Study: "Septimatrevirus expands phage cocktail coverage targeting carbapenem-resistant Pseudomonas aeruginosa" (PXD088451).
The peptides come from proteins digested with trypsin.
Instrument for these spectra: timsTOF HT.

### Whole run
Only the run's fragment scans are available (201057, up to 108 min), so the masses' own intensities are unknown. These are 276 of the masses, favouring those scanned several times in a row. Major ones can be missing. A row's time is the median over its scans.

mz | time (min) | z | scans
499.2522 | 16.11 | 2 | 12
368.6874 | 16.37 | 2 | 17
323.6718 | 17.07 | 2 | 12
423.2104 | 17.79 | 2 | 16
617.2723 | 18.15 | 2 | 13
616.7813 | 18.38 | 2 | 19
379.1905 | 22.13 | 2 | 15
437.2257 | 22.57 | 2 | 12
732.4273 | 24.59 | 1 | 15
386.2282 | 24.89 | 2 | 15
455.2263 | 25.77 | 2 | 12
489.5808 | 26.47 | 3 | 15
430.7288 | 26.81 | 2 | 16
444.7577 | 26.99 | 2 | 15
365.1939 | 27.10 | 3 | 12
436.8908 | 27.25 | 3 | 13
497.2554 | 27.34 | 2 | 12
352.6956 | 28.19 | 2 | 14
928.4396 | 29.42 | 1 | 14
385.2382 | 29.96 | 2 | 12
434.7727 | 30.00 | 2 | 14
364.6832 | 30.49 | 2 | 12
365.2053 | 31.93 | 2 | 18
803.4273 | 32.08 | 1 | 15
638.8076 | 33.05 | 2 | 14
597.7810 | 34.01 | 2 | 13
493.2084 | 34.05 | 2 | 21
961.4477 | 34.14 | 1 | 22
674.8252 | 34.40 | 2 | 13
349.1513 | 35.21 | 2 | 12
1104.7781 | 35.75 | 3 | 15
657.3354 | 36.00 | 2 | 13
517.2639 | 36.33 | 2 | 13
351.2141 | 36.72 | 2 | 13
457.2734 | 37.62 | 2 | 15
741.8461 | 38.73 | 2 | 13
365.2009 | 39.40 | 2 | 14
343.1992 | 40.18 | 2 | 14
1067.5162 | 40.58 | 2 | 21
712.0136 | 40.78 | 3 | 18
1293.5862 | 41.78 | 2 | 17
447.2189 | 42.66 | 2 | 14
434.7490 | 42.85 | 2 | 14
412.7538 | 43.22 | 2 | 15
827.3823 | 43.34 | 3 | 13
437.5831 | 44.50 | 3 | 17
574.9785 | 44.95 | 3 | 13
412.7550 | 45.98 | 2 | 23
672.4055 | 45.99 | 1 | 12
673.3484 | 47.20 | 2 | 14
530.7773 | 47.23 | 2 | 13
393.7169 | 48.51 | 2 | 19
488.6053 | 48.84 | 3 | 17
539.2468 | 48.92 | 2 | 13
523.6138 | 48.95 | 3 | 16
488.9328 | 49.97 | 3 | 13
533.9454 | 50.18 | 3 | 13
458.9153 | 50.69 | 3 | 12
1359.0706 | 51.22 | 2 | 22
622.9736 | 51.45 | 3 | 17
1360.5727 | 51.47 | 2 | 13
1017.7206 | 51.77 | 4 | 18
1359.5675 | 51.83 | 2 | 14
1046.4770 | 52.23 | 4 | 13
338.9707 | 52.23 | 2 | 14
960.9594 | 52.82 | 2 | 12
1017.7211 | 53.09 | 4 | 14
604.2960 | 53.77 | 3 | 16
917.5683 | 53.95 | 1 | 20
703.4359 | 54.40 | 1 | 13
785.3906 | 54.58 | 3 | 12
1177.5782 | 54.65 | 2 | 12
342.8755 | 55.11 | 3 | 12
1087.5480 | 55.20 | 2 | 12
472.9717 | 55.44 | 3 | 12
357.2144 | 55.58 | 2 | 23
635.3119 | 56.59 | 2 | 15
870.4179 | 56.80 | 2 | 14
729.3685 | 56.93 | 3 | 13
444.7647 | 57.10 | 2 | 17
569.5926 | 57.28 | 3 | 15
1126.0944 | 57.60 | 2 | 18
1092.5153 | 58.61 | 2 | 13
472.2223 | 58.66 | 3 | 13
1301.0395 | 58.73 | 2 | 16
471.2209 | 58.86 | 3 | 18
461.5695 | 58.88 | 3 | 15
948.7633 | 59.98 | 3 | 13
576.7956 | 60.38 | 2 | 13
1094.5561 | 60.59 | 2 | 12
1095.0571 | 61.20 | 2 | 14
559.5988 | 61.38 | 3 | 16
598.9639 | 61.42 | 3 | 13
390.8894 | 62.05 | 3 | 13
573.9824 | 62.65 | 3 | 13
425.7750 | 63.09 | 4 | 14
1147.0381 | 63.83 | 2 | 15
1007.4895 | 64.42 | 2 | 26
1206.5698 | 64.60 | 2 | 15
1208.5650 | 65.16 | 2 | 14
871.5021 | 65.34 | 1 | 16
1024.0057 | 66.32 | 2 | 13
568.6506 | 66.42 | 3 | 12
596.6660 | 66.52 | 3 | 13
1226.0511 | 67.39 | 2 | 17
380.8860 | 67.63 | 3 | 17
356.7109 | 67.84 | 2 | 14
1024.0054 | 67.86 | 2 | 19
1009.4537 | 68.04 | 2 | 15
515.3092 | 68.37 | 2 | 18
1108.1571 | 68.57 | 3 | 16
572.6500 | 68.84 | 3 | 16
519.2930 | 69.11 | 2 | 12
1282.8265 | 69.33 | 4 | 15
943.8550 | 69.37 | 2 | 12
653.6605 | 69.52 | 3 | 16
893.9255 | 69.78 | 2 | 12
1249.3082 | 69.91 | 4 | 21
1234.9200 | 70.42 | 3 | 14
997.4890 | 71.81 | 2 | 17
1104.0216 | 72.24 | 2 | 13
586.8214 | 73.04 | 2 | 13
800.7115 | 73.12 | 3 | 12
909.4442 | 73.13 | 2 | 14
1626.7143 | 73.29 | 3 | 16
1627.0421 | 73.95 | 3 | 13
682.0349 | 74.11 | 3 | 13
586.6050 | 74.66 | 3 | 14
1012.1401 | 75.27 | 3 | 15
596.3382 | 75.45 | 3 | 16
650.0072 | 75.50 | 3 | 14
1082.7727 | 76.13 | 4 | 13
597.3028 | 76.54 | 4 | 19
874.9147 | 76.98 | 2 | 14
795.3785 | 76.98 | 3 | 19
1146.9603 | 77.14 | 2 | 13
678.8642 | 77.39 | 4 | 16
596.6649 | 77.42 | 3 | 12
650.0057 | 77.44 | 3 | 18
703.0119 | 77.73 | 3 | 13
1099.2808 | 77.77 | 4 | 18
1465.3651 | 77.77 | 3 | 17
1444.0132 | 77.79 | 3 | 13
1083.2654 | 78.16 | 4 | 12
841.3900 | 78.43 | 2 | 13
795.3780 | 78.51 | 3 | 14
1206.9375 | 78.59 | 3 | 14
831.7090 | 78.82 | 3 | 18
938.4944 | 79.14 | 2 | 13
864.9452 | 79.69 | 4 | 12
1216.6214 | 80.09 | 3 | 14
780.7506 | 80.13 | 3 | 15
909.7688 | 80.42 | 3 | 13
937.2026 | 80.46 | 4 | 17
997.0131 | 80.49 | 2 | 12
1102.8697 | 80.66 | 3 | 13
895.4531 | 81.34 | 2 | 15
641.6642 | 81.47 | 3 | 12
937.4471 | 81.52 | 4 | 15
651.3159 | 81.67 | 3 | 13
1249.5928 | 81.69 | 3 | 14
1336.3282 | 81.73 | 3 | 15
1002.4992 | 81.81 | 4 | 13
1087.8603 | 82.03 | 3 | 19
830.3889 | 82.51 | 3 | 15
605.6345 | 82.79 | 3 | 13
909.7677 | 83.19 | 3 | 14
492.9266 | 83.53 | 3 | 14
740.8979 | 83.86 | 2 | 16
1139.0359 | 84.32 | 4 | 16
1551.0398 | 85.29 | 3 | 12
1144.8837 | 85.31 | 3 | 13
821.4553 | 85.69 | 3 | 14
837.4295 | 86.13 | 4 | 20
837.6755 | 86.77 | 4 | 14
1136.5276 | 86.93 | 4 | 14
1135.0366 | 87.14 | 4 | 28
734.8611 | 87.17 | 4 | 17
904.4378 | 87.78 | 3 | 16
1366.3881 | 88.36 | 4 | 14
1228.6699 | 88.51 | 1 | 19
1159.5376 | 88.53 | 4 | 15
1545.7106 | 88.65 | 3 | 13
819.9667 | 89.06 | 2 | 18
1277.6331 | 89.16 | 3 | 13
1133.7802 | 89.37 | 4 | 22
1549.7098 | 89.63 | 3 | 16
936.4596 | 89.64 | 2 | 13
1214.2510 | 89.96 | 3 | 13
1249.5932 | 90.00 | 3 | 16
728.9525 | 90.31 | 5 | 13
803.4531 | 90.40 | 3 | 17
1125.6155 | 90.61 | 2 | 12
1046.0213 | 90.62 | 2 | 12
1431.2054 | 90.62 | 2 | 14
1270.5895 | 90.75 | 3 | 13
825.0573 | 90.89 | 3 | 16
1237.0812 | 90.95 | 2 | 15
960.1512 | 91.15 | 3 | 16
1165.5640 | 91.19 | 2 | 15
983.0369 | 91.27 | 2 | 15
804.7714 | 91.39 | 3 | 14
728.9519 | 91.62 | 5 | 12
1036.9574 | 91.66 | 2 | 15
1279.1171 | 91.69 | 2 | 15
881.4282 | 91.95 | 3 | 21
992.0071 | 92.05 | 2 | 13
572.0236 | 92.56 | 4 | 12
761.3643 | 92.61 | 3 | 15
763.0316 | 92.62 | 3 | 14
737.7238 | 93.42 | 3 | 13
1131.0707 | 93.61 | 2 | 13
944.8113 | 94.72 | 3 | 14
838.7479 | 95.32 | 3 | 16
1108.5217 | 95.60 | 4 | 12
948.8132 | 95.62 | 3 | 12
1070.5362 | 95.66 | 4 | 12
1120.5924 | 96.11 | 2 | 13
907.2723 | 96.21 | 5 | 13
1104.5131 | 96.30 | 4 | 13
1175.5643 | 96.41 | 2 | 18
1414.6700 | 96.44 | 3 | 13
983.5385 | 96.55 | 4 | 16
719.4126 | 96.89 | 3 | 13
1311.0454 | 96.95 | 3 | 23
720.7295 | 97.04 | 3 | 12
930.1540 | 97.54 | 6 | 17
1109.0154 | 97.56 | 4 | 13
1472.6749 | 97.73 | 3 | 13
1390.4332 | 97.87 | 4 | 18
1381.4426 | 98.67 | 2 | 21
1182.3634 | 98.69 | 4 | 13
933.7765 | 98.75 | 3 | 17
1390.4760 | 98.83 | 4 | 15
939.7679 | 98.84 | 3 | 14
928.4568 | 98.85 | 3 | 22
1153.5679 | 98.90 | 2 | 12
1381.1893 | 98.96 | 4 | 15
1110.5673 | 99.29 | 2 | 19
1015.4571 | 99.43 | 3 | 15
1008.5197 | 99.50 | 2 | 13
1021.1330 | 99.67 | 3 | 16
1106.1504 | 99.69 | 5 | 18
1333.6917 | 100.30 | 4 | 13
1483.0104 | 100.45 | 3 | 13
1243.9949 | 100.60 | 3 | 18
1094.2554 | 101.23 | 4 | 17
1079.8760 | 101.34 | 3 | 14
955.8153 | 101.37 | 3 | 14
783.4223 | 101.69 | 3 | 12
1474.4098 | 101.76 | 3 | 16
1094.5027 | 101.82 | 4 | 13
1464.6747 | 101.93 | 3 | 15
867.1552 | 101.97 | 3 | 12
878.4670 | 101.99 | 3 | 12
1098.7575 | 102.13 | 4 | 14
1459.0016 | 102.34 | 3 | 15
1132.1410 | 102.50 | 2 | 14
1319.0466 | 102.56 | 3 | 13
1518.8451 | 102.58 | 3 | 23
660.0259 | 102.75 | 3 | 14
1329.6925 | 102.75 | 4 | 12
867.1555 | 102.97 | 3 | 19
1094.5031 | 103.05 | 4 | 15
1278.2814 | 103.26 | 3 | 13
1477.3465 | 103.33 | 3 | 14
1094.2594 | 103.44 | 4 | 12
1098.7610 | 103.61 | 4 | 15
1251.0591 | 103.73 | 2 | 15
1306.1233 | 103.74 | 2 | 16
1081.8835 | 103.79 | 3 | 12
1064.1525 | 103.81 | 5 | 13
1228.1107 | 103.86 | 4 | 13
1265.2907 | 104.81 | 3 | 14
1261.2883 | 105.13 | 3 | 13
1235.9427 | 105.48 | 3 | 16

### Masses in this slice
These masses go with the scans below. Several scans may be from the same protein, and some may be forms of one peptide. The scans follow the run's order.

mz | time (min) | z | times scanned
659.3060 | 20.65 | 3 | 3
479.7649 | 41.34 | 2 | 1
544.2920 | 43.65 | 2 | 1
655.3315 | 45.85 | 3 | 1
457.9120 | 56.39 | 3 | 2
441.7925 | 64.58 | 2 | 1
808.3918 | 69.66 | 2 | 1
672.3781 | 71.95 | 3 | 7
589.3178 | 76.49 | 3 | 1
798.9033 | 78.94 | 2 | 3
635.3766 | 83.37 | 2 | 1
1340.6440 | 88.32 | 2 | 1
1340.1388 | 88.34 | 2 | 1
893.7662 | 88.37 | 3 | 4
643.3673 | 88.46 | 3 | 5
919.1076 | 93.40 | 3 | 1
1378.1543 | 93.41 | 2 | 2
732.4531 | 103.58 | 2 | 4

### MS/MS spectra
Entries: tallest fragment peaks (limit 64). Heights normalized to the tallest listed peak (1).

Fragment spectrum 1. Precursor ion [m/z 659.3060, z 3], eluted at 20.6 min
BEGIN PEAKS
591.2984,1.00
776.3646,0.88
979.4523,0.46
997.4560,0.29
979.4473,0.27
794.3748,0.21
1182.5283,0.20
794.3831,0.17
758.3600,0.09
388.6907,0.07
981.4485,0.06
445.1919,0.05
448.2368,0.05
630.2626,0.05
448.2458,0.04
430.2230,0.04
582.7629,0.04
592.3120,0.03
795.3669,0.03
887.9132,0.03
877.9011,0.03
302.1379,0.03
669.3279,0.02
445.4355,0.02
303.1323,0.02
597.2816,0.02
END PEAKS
Putative peptide: no peptide assigned

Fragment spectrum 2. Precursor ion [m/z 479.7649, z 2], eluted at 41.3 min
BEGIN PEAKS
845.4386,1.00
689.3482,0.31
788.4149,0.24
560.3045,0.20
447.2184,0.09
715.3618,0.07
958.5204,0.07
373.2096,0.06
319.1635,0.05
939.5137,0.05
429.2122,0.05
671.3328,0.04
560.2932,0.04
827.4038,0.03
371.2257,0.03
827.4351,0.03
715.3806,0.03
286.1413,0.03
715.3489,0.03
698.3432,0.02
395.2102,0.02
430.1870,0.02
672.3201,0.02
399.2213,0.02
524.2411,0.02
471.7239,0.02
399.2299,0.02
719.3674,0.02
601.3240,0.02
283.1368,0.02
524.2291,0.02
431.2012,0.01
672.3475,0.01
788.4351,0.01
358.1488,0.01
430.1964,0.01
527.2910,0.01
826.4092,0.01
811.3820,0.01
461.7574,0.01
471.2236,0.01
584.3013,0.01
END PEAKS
Putative peptide: IGVEIQGDK (0.99)
Fragment ions: y3+ +GDK at 319.1635; y4+ +Q at 447.2184; y5+ +I at 560.3045; y6+ +E at 689.3482; y7+ +V at 788.4149; y8+ +G at 845.4386; b4+ at 399.2213; y4-H2O+ at 429.2122; y4-NH3+ at 430.1964; y6-H2O+ at 671.3328; y6-NH3+ at 672.3201; y8-H2O+ at 827.4351; precursor+ at 958.5204; int(GVE) at 286.1413

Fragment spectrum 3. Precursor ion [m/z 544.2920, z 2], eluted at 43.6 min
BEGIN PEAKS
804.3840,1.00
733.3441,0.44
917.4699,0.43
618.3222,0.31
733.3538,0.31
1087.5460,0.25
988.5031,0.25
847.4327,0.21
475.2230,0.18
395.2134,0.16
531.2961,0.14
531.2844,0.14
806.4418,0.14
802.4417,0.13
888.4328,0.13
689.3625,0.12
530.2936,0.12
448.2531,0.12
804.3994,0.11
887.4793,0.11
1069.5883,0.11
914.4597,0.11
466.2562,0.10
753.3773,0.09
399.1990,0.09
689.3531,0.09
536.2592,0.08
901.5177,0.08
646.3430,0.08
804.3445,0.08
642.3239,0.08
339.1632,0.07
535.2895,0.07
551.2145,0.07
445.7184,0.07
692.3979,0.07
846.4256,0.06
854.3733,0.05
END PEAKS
Putative peptide: VALADSELNR (0.99)
Fragment ions: y4+ at 531.2844; y5+ +S at 618.3222; y6+ +D at 733.3441; y7+ +A at 804.3840; y8+ +L at 917.4699; y9+ +A at 988.5031; precursor-H2O++ at 535.2895

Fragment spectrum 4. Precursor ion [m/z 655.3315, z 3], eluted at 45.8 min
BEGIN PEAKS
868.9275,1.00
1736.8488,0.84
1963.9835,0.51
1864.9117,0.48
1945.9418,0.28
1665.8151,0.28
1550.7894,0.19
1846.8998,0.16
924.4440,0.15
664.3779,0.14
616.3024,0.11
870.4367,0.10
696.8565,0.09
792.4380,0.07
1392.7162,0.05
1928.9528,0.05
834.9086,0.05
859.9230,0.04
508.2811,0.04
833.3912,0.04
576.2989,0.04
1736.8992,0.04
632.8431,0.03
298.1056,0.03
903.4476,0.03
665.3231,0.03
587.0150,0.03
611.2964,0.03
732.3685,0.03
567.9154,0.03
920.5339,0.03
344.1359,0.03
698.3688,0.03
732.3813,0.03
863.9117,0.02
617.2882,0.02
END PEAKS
Putative peptide: VQADSAELDDKQGVAVYR (0.99)
Fragment ions: y4+ at 508.2811; y6+ +GV at 664.3779; y7+ +Q at 792.4380; y8+ +K at 920.5339; y12+ at 1392.7162; y12++ at 696.8565; y13++ +A at 732.3813; y14+ +S at 1550.7894; y15+ +D at 1665.8151; y16+ +A at 1736.8488; y16++ at 868.9275; y17+ +Q at 1864.9117; y16-H2O++ at 859.9230; y17-H2O+ at 1846.8998; y17-NH3++ at 924.4440; precursor+ at 1963.9835

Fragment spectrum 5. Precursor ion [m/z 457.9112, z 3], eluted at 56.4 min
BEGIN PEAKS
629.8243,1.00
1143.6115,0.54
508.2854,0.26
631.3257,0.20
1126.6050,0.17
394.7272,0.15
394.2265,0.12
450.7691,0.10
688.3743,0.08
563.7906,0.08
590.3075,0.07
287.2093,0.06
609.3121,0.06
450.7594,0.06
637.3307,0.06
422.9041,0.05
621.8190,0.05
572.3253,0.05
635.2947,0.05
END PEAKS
Putative peptide: LDQDLVEDLRR (0.95)
Fragment ions: y5+ at 688.3743; y6++ +V at 394.2265; y7++ +L at 450.7691; y8++ +D at 508.2854; y9+ +Q at 1143.6115; y10++ +D at 629.8243; y9-NH3+ at 1126.6050; y9-NH3++ at 563.7906; b10-H2O++ at 590.3075

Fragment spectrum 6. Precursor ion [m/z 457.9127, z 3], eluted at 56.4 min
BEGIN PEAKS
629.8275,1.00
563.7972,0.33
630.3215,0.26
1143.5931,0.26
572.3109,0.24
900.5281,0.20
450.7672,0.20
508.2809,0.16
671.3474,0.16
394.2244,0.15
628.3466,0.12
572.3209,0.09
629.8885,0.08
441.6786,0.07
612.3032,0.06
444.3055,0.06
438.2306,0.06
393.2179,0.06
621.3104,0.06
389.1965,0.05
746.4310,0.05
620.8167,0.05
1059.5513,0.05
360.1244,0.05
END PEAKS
Same precursor as scan 5 and at about the same time. The peaks in common include that scan's y6++, y7++, y8++ and y10++.
Putative peptide: LDQDLVEDLRR (0.99)
Fragment ions: y3+ +LRR at 444.3055; y6++ +VED at 394.2244; y7+ +L at 900.5281; y7++ at 450.7672; y8++ +D at 508.2809; y9++ +Q at 572.3109; y10++ +D at 629.8275; y5-NH3+ at 671.3474; y9-NH3++ at 563.7972; y10-H2O++ at 620.8167; y10-NH3++ at 621.3104

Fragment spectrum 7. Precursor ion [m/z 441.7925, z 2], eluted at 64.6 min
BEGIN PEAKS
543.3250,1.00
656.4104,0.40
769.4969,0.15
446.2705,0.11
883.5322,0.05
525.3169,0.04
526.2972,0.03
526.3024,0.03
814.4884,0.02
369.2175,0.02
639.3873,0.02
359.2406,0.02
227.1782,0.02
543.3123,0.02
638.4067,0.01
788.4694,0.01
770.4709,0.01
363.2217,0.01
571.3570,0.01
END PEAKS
Putative peptide: ILLPSALR (0.99)
Fragment ions: y3+ +ALR at 359.2406; y4+ +S at 446.2705; y5+ +P at 543.3250; y6+ +L at 656.4104; y7+ +L at 769.4969; b2+ +IL at 227.1782; y5-H2O+ at 525.3169; y5-NH3+ at 526.2972; y6-H2O+ at 638.4067; y6-NH3+ at 639.3873

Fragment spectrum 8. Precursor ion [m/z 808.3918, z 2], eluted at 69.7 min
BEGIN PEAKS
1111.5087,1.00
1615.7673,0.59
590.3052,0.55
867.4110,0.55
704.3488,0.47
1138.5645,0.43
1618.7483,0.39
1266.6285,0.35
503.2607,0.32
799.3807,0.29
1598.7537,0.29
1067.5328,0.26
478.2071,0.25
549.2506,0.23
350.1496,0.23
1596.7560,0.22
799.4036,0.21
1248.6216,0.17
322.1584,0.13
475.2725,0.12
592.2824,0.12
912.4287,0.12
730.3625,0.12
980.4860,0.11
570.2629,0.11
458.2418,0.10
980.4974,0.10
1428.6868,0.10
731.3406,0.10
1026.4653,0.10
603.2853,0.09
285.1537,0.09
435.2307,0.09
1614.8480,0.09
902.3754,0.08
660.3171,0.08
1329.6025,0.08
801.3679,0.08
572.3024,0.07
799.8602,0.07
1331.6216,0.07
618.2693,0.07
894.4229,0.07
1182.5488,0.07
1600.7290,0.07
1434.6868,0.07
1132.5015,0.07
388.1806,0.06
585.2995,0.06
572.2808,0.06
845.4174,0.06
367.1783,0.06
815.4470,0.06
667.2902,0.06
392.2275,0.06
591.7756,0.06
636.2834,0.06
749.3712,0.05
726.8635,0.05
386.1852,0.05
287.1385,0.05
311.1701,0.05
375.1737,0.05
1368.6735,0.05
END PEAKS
Putative peptide: YWQASLYNPGGFGR (0.99)
Fragment ions: y6+ at 590.3052; y7+ +N at 704.3488; y8+ +Y at 867.4110; y9+ +L at 980.4974; y10+ +S at 1067.5328; y11+ +A at 1138.5645; y12+ +Q at 1266.6285; y13++ +W at 726.8635; b2+ +YW at 350.1496; b3+ +Q at 478.2071; b4+ +A at 549.2506; b5+ +S at 636.2834; b6+ +L at 749.3712; b7+ +Y at 912.4287; b8+ +N at 1026.4653; y12-H2O+ at 1248.6216; y13-H2O+ at 1434.6868; b5-H2O+ at 618.2693; b6-H2O+ at 731.3406; b7-H2O+ at 894.4229; a2+ at 322.1584; precursor-H2O++ at 799.3807; precursor-NH3++ at 799.8602; precursor+ at 1615.7673; int(QAS) at 287.1385; int(WQA) at 386.1852

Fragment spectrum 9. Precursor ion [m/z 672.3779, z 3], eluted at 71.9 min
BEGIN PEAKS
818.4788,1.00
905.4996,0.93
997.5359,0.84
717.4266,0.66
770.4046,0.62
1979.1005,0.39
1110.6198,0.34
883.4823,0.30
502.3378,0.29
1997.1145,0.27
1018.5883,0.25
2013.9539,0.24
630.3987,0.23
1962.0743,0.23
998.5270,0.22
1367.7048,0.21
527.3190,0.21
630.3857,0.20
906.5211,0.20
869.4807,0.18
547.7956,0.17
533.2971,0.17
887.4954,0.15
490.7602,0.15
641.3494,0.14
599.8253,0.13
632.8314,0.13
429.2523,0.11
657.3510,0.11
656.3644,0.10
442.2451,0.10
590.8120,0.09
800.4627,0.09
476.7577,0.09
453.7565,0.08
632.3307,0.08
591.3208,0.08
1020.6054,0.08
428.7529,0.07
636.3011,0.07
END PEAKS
Putative peptide: KADLVENLNISTSQTLLR (0.99)
Fragment ions: y4+ at 502.3378; y5+ +Q at 630.3987; y6+ +S at 717.4266; y7+ +T at 818.4788; y8+ +S at 905.4996; y9+ +I at 1018.5883; b5+ at 527.3190; b6+ +E at 656.3644; b7+ +N at 770.4046; b8+ +L at 883.4823; b8++ at 442.2451; b9+ +N at 997.5359; b10+ +I at 1110.6198; y7-H2O+ at 800.4627; y8-H2O+ at 887.4954; b9-NH3++ at 490.7602; b11-NH3++ at 590.8120; b12-NH3++ at 641.3494; b13-H2O+ at 1367.7048

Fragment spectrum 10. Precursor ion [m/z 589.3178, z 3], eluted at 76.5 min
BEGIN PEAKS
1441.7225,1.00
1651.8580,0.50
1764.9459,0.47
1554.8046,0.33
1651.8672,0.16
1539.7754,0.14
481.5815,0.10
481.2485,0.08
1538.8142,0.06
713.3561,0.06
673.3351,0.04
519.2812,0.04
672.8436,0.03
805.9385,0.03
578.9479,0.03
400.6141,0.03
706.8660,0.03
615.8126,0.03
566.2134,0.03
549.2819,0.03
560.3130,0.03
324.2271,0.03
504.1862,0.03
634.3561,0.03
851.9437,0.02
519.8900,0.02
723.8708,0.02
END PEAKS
Putative peptide: LPLPNNELEWLDRR picked at isotope +1 (0.65); anything else (0.35)
Fragment ions: y9++ at 615.8126; y10++ +N at 672.8436; y11+ +P at 1441.7225; y11+++ at 481.2485; y12+ +L at 1554.8046; y13+ +P at 1651.8580; b3+ +LPL at 324.2271; precursor+ at 1764.9459; y11+++ M+1 at 481.5815

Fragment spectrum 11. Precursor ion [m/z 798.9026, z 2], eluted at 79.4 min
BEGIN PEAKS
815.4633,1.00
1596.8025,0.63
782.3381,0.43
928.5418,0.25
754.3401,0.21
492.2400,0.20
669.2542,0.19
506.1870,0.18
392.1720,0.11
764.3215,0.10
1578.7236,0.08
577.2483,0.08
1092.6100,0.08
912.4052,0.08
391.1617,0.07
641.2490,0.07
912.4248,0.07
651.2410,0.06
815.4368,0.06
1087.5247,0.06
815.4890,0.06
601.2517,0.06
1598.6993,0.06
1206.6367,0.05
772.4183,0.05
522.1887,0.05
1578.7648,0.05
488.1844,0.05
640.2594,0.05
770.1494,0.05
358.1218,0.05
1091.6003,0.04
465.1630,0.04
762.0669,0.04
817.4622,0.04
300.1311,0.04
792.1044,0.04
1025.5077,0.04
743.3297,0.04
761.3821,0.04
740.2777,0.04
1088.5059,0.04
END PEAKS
Putative peptide: FGGEDYLPLIDTTR (0.90)
Fragment ions: y4+ at 492.2400; y7+ +PLI at 815.4633; y8+ +L at 928.5418; y9+ +Y at 1091.6003; y10+ +D at 1206.6367; b4+ at 391.1617; b5+ +D at 506.1870; b6+ +Y at 669.2542; b7+ +L at 782.3381; b5-H2O+ at 488.1844; b6-H2O+ at 651.2410; b7-H2O+ at 764.3215; a7+ at 754.3401; int(GEDY) at 465.1630

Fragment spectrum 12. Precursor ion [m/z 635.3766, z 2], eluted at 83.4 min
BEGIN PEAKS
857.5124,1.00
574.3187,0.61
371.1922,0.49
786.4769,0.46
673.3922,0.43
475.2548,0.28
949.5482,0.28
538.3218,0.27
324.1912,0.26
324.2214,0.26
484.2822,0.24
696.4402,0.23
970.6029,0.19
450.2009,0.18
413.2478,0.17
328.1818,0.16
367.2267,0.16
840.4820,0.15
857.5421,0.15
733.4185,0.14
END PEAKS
Putative peptide: ADLIALVVEAQK (0.99)
Fragment ions: y4+ at 475.2548; y5+ +V at 574.3187; y6+ +V at 673.3922; y7+ +L at 786.4769; y8+ +A at 857.5124; y9+ +I at 970.6029; b4+ at 413.2478; b5+ +A at 484.2822; b7+ +LV at 696.4402; y8-NH3+ at 840.4820

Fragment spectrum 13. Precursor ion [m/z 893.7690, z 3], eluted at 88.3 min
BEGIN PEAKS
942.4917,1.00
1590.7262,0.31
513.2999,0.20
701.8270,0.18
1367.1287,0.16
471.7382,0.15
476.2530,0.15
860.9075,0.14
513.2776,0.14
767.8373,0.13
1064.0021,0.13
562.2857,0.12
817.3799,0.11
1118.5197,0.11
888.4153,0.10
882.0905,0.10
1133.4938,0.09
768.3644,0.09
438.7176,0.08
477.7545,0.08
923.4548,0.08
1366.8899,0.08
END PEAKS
Putative peptide: TLLNAAQQNAFDDMGFPELQNVDK (0.60); anything else (0.40)
Fragment ions: y8+ at 942.4917; b5+ at 513.2999; b15+ at 1590.7262

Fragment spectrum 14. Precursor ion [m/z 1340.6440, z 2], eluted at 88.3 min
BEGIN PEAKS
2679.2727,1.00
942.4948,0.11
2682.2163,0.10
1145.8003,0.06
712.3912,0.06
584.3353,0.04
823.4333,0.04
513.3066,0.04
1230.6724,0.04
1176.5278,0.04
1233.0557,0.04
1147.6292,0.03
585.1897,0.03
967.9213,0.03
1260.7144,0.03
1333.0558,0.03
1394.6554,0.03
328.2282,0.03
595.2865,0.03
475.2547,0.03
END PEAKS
Putative peptide: TLLNAAQQNAFDDMGFPELQNVDK picked at isotope +1 (0.85); anything else (0.15)
Fragment ions: y4+ at 475.2547; y8+ at 942.4948; y21++ at 1176.5278; y22++ +L at 1233.0557; b3+ +TLL at 328.2282; b5+ +NA at 513.3066; b6+ +A at 584.3353; b7+ +Q at 712.3912; b8-NH3+ at 823.4333; precursor+ at 2679.2727

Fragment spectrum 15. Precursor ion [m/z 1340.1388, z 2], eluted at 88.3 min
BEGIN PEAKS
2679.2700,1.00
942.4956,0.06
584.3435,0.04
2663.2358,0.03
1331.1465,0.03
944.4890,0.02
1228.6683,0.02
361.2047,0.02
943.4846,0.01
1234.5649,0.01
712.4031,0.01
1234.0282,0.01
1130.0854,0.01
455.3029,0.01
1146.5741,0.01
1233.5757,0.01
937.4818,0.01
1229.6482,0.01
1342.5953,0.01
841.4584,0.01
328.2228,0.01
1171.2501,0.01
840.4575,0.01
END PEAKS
Putative peptide: TLLNAAQQNAFDDMGFPELQNVDK (0.90)
Fragment ions: y3+ +VDK at 361.2047; y8+ at 942.4956; y10+ +GF at 1146.5741; b3+ +TLL at 328.2228; b6+ +NAA at 584.3435; b7+ +Q at 712.4031; b8+ +Q at 840.4575; b9-NH3+ at 937.4818; precursor-H2O++ at 1331.1465; precursor+ at 2679.2700; b8+ M+1 at 841.4584

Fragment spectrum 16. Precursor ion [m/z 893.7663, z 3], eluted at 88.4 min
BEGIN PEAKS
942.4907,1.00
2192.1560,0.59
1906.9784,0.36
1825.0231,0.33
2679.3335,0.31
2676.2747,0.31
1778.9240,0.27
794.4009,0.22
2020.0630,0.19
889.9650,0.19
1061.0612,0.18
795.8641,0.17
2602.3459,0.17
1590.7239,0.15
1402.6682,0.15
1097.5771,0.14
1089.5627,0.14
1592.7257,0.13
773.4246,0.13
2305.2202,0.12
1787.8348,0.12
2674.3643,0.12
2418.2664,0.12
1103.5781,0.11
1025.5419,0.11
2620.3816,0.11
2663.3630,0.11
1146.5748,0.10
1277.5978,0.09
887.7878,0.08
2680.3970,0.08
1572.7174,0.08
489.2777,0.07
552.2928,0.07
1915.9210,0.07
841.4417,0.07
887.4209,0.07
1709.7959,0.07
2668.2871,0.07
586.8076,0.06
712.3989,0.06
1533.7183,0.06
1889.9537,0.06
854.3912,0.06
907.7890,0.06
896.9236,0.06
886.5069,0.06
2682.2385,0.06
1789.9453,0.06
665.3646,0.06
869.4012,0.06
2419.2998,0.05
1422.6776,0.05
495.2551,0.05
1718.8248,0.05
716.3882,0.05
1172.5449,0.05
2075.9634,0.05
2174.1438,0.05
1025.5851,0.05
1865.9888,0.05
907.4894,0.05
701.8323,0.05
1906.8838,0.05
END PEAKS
Same neutral mass as scan 15, at another charge and at about the same time. The peaks in common include that scan's b7+, y8+ and y10+.
Putative peptide: TLLNAAQQNAFDDMGFPELQNVDK (0.90)
Fragment ions: y6+ at 716.3882; y8+ +PE at 942.4907; y9+ +F at 1089.5627; y10+ +G at 1146.5748; y11+ +M at 1277.5978; b7+ at 712.3989; b10+ +QNA at 1025.5419; b13+ +FDD at 1402.6682; b14+ +M at 1533.7183; b15+ +G at 1590.7239; y15-H2O++ at 854.3912; b15-H2O+ at 1572.7174

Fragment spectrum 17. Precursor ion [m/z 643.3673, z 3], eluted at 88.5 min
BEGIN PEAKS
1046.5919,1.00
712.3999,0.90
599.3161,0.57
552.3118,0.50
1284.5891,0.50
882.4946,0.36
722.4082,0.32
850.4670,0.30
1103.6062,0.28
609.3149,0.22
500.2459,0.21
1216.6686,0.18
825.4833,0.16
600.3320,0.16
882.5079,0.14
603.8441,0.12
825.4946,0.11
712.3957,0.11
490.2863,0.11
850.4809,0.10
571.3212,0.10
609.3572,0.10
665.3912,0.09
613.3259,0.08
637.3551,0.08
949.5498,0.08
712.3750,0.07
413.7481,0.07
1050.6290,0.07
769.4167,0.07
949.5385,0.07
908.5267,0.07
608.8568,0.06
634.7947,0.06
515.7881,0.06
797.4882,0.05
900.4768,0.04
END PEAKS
Putative peptide: KDGGAAVLLGPVQLADYLK (0.99)
Fragment ions: y5+ at 609.3149; y6+ +L at 722.4082; y7+ +Q at 850.4670; y8+ +V at 949.5385; y9+ +P at 1046.5919; y10+ +G at 1103.6062; y10++ at 552.3118; y11++ +L at 608.8568; y12++ +L at 665.3912; b6+ at 500.2459; b7+ +V at 599.3161; b8+ +L at 712.3999; b9+ +L at 825.4833; b10+ +G at 882.5079; b11++ +P at 490.2863; b13++ +VQ at 603.8441; y11-NH3++ at 600.3320; b18-H2O++ at 882.4946; a7+ at 571.3212; a9+ at 797.4882; precursor-H2O+++ at 637.3551

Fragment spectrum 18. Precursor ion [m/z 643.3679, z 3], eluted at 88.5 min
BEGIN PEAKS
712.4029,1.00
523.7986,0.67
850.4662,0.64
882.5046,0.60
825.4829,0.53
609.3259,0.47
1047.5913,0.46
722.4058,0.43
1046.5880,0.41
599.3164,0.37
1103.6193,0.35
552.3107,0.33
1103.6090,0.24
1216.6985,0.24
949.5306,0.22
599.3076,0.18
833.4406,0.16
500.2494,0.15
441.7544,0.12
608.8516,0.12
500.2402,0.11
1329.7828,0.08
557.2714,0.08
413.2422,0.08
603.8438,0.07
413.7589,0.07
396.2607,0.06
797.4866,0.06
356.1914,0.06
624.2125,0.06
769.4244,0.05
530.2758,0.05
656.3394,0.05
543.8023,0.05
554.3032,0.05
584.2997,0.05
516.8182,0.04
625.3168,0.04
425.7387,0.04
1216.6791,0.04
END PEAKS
Same precursor as scan 17 and at about the same time. The peaks in common include that scan's y5+, y6+, y7+, y8+, y9+, y10+, y10++ and y11++.
Putative peptide: KDGGAAVLLGPVQLADYLK (0.99)
Fragment ions: y5+ at 609.3259; y6+ +L at 722.4058; y7+ +Q at 850.4662; y7++ at 425.7387; y8+ +V at 949.5306; y9+ +P at 1046.5880; y9++ at 523.7986; y10+ +G at 1103.6090; y10++ at 552.3107; y11+ +L at 1216.6985; y11++ at 608.8516; y12+ +L at 1329.7828; b6+ at 500.2494; b7+ +V at 599.3164; b8+ +L at 712.4029; b9+ +L at 825.4829; b9++ at 413.2422; b10+ +G at 882.5046; b10++ at 441.7544; b13++ +PVQ at 603.8438; y7-NH3+ at 833.4406; y10-NH3++ at 543.8023; a9+ at 797.4866; y9+ M+1 at 1047.5913

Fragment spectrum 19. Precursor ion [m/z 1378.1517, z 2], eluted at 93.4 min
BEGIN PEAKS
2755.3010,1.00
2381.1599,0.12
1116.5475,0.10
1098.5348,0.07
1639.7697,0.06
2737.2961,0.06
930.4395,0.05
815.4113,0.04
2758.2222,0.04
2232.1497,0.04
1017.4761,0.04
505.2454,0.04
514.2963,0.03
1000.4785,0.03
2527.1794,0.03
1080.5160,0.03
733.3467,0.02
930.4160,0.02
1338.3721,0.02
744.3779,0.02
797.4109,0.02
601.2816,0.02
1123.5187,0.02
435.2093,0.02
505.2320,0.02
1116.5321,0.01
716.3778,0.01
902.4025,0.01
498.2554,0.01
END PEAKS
Putative peptide: VETLATEADSVPFAFTDDLDIASDGR (0.90)
Fragment ions: y5+ at 505.2320; y7+ +DI at 733.3467; y15+ at 1639.7697; y24+ at 2527.1794; b5+ at 514.2963; b7+ +TE at 744.3779; b8+ +A at 815.4113; b9+ +D at 930.4395; b10+ +S at 1017.4761; b11+ +V at 1116.5475; b8-H2O+ at 797.4109; b11-H2O+ at 1098.5348; a7+ at 716.3778; precursor+ at 2755.3010

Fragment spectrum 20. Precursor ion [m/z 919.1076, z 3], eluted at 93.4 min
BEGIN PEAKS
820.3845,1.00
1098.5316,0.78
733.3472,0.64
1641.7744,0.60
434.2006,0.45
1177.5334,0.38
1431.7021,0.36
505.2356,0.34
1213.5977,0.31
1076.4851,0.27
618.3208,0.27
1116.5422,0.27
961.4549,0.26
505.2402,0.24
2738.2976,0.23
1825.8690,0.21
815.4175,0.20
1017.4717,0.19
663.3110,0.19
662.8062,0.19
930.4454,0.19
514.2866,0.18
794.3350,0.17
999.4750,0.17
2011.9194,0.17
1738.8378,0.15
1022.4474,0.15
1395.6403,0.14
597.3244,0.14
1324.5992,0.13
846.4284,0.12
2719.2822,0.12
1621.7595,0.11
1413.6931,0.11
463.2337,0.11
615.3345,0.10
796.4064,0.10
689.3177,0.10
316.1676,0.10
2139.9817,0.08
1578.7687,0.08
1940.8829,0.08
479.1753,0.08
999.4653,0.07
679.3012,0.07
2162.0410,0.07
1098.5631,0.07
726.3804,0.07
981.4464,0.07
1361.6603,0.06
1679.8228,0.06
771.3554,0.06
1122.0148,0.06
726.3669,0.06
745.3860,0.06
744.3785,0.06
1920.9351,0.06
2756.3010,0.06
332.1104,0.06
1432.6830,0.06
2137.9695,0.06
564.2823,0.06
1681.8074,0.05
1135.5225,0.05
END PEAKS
The same neutral mass as scan 19, in a different charge state and at about the same time. Recurring here: that scan's b5+, b7+, b8+, b9+, b10+, b11+, y5+ and y7+.
Putative peptide: VETLATEADSVPFAFTDDLDIASDGR (0.99)
Fragment ions: y4+ at 434.2006; y5+ +A at 505.2356; y6+ +I at 618.3208; y7+ +D at 733.3472; y8+ +L at 846.4284; y9+ +D at 961.4549; y10+ +D at 1076.4851; y11+ +T at 1177.5334; y12+ +F at 1324.5992; y12++ at 662.8062; y13+ +A at 1395.6403; y15++ +PF at 820.3845; y16+ +V at 1738.8378; y17+ +S at 1825.8690; y18+ +D at 1940.8829; y19+ +A at 2011.9194; b5+ at 514.2866; b6+ +T at 615.3345; b7+ +E at 744.3785; b8+ +A at 815.4175; b9+ +D at 930.4454; b10+ +S at 1017.4717; b11+ +V at 1116.5422; b12+ +P at 1213.5977; b14+ +FA at 1431.7021; b15+ +F at 1578.7687; b16+ +T at 1679.8228; b20+ at 2137.9695; y13-H2O++ at 689.3177; y15-H2O+ at 1621.7595; b6-H2O+ at 597.3244; b7-H2O+ at 726.3669; b10-H2O+ at 999.4653; b11-H2O+ at 1098.5316; b14-H2O+ at 1413.6931; int(PFA) at 316.1676; int(TDD) at 332.1104; int(PFAF) at 463.2337; int(FTDD) at 479.1753; int(PFAFT) at 564.2823; y12++ M+1 at 663.3110

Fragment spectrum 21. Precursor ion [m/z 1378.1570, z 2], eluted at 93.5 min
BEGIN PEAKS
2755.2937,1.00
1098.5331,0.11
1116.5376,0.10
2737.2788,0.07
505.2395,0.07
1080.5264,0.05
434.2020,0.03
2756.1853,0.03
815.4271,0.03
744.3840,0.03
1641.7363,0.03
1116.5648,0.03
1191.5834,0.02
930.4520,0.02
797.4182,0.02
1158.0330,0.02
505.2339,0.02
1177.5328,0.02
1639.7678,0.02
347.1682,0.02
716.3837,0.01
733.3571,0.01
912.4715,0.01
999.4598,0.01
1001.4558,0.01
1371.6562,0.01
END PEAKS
Same neutral mass as scan 20, at another charge and at about the same time. Shared peaks include that scan's b7+, b8+, b9+, b11+, y4+, y5+, y7+ and y11+.
Putative peptide: VETLATEADSVPFAFTDDLDIASDGR (0.90)
Fragment ions: y3+ +DGR at 347.1682; y4+ +S at 434.2020; y5+ +A at 505.2339; y7+ +DI at 733.3571; y11+ at 1177.5328; y15+ at 1639.7678; b7+ at 744.3840; b8+ +A at 815.4271; b9+ +D at 930.4520; b11+ +SV at 1116.5376; b8-H2O+ at 797.4182; b10-H2O+ at 999.4598; b11-H2O+ at 1098.5331; a7+ at 716.3837; precursor+ at 2755.2937

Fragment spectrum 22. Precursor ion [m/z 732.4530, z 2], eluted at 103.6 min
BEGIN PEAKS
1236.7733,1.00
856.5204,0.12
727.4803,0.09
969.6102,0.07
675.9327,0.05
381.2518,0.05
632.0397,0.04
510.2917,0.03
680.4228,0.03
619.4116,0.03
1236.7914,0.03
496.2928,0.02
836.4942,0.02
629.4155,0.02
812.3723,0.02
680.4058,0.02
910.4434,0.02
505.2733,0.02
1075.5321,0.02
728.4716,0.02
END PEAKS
Putative peptide: NLPGLLEVLVLQR (0.90)
Fragment ions: y6+ at 727.4803; y7+ +E at 856.5204; y8+ +L at 969.6102; y11+ +PGL at 1236.7733; b8+ at 836.4942; int(LPGL) at 381.2518; int(PGLLE) at 510.2917

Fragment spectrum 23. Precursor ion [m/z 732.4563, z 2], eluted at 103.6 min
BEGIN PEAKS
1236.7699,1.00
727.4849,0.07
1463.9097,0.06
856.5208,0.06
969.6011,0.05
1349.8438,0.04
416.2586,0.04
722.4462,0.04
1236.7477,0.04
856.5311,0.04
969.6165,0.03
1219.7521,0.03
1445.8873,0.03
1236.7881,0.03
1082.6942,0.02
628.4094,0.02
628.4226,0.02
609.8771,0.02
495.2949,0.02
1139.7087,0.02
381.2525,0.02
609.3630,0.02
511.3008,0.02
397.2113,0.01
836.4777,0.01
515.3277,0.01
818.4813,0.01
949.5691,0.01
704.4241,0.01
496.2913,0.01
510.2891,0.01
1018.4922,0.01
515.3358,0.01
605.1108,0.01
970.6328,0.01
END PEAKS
Same precursor as scan 22 and at about the same time. Recurring here: that scan's b8+, y6+, y7+, y8+ and y11+.
Putative peptide: NLPGLLEVLVLQR (0.99)
Fragment ions: y3+ +LQR at 416.2586; y4+ +V at 515.3277; y5+ +L at 628.4094; y6+ +V at 727.4849; y7+ +E at 856.5208; y8+ +L at 969.6165; y9+ +L at 1082.6942; y10+ +G at 1139.7087; y11+ +P at 1236.7699; y12+ +L at 1349.8438; b5+ at 495.2949; b8+ +LEV at 836.4777; b9+ +L at 949.5691; y11-NH3+ at 1219.7521; y11-H2O++ at 609.8771; b8-H2O+ at 818.4813; int(PGLLE) at 510.2891

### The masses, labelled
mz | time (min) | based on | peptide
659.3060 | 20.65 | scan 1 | unlabelled
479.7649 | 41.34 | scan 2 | IGVEIQGDK
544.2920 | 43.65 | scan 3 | VALADSELNR
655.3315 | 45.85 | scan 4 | VQADSAELDDKQGVAVYR
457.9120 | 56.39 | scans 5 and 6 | LDQDLVEDLRR
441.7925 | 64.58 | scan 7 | ILLPSALR
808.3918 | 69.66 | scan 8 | YWQASLYNPGGFGR
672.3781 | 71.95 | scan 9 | KADLVENLNISTSQTLLR
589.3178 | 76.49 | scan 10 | LPLPNNELEWLDRR picked at isotope +1 (uncertain)
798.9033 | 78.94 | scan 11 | FGGEDYLPLIDTTR
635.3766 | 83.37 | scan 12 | ADLIALVVEAQK
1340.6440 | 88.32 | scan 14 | TLLNAAQQNAFDDMGFPELQNVDK picked at isotope +1
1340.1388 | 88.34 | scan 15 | TLLNAAQQNAFDDMGFPELQNVDK
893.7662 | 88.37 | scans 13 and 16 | TLLNAAQQNAFDDMGFPELQNVDK
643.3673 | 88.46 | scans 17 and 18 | KDGGAAVLLGPVQLADYLK
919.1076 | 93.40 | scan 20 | VETLATEADSVPFAFTDDLDIASDGR
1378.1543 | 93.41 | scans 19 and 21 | VETLATEADSVPFAFTDDLDIASDGR
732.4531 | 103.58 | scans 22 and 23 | NLPGLLEVLVLQR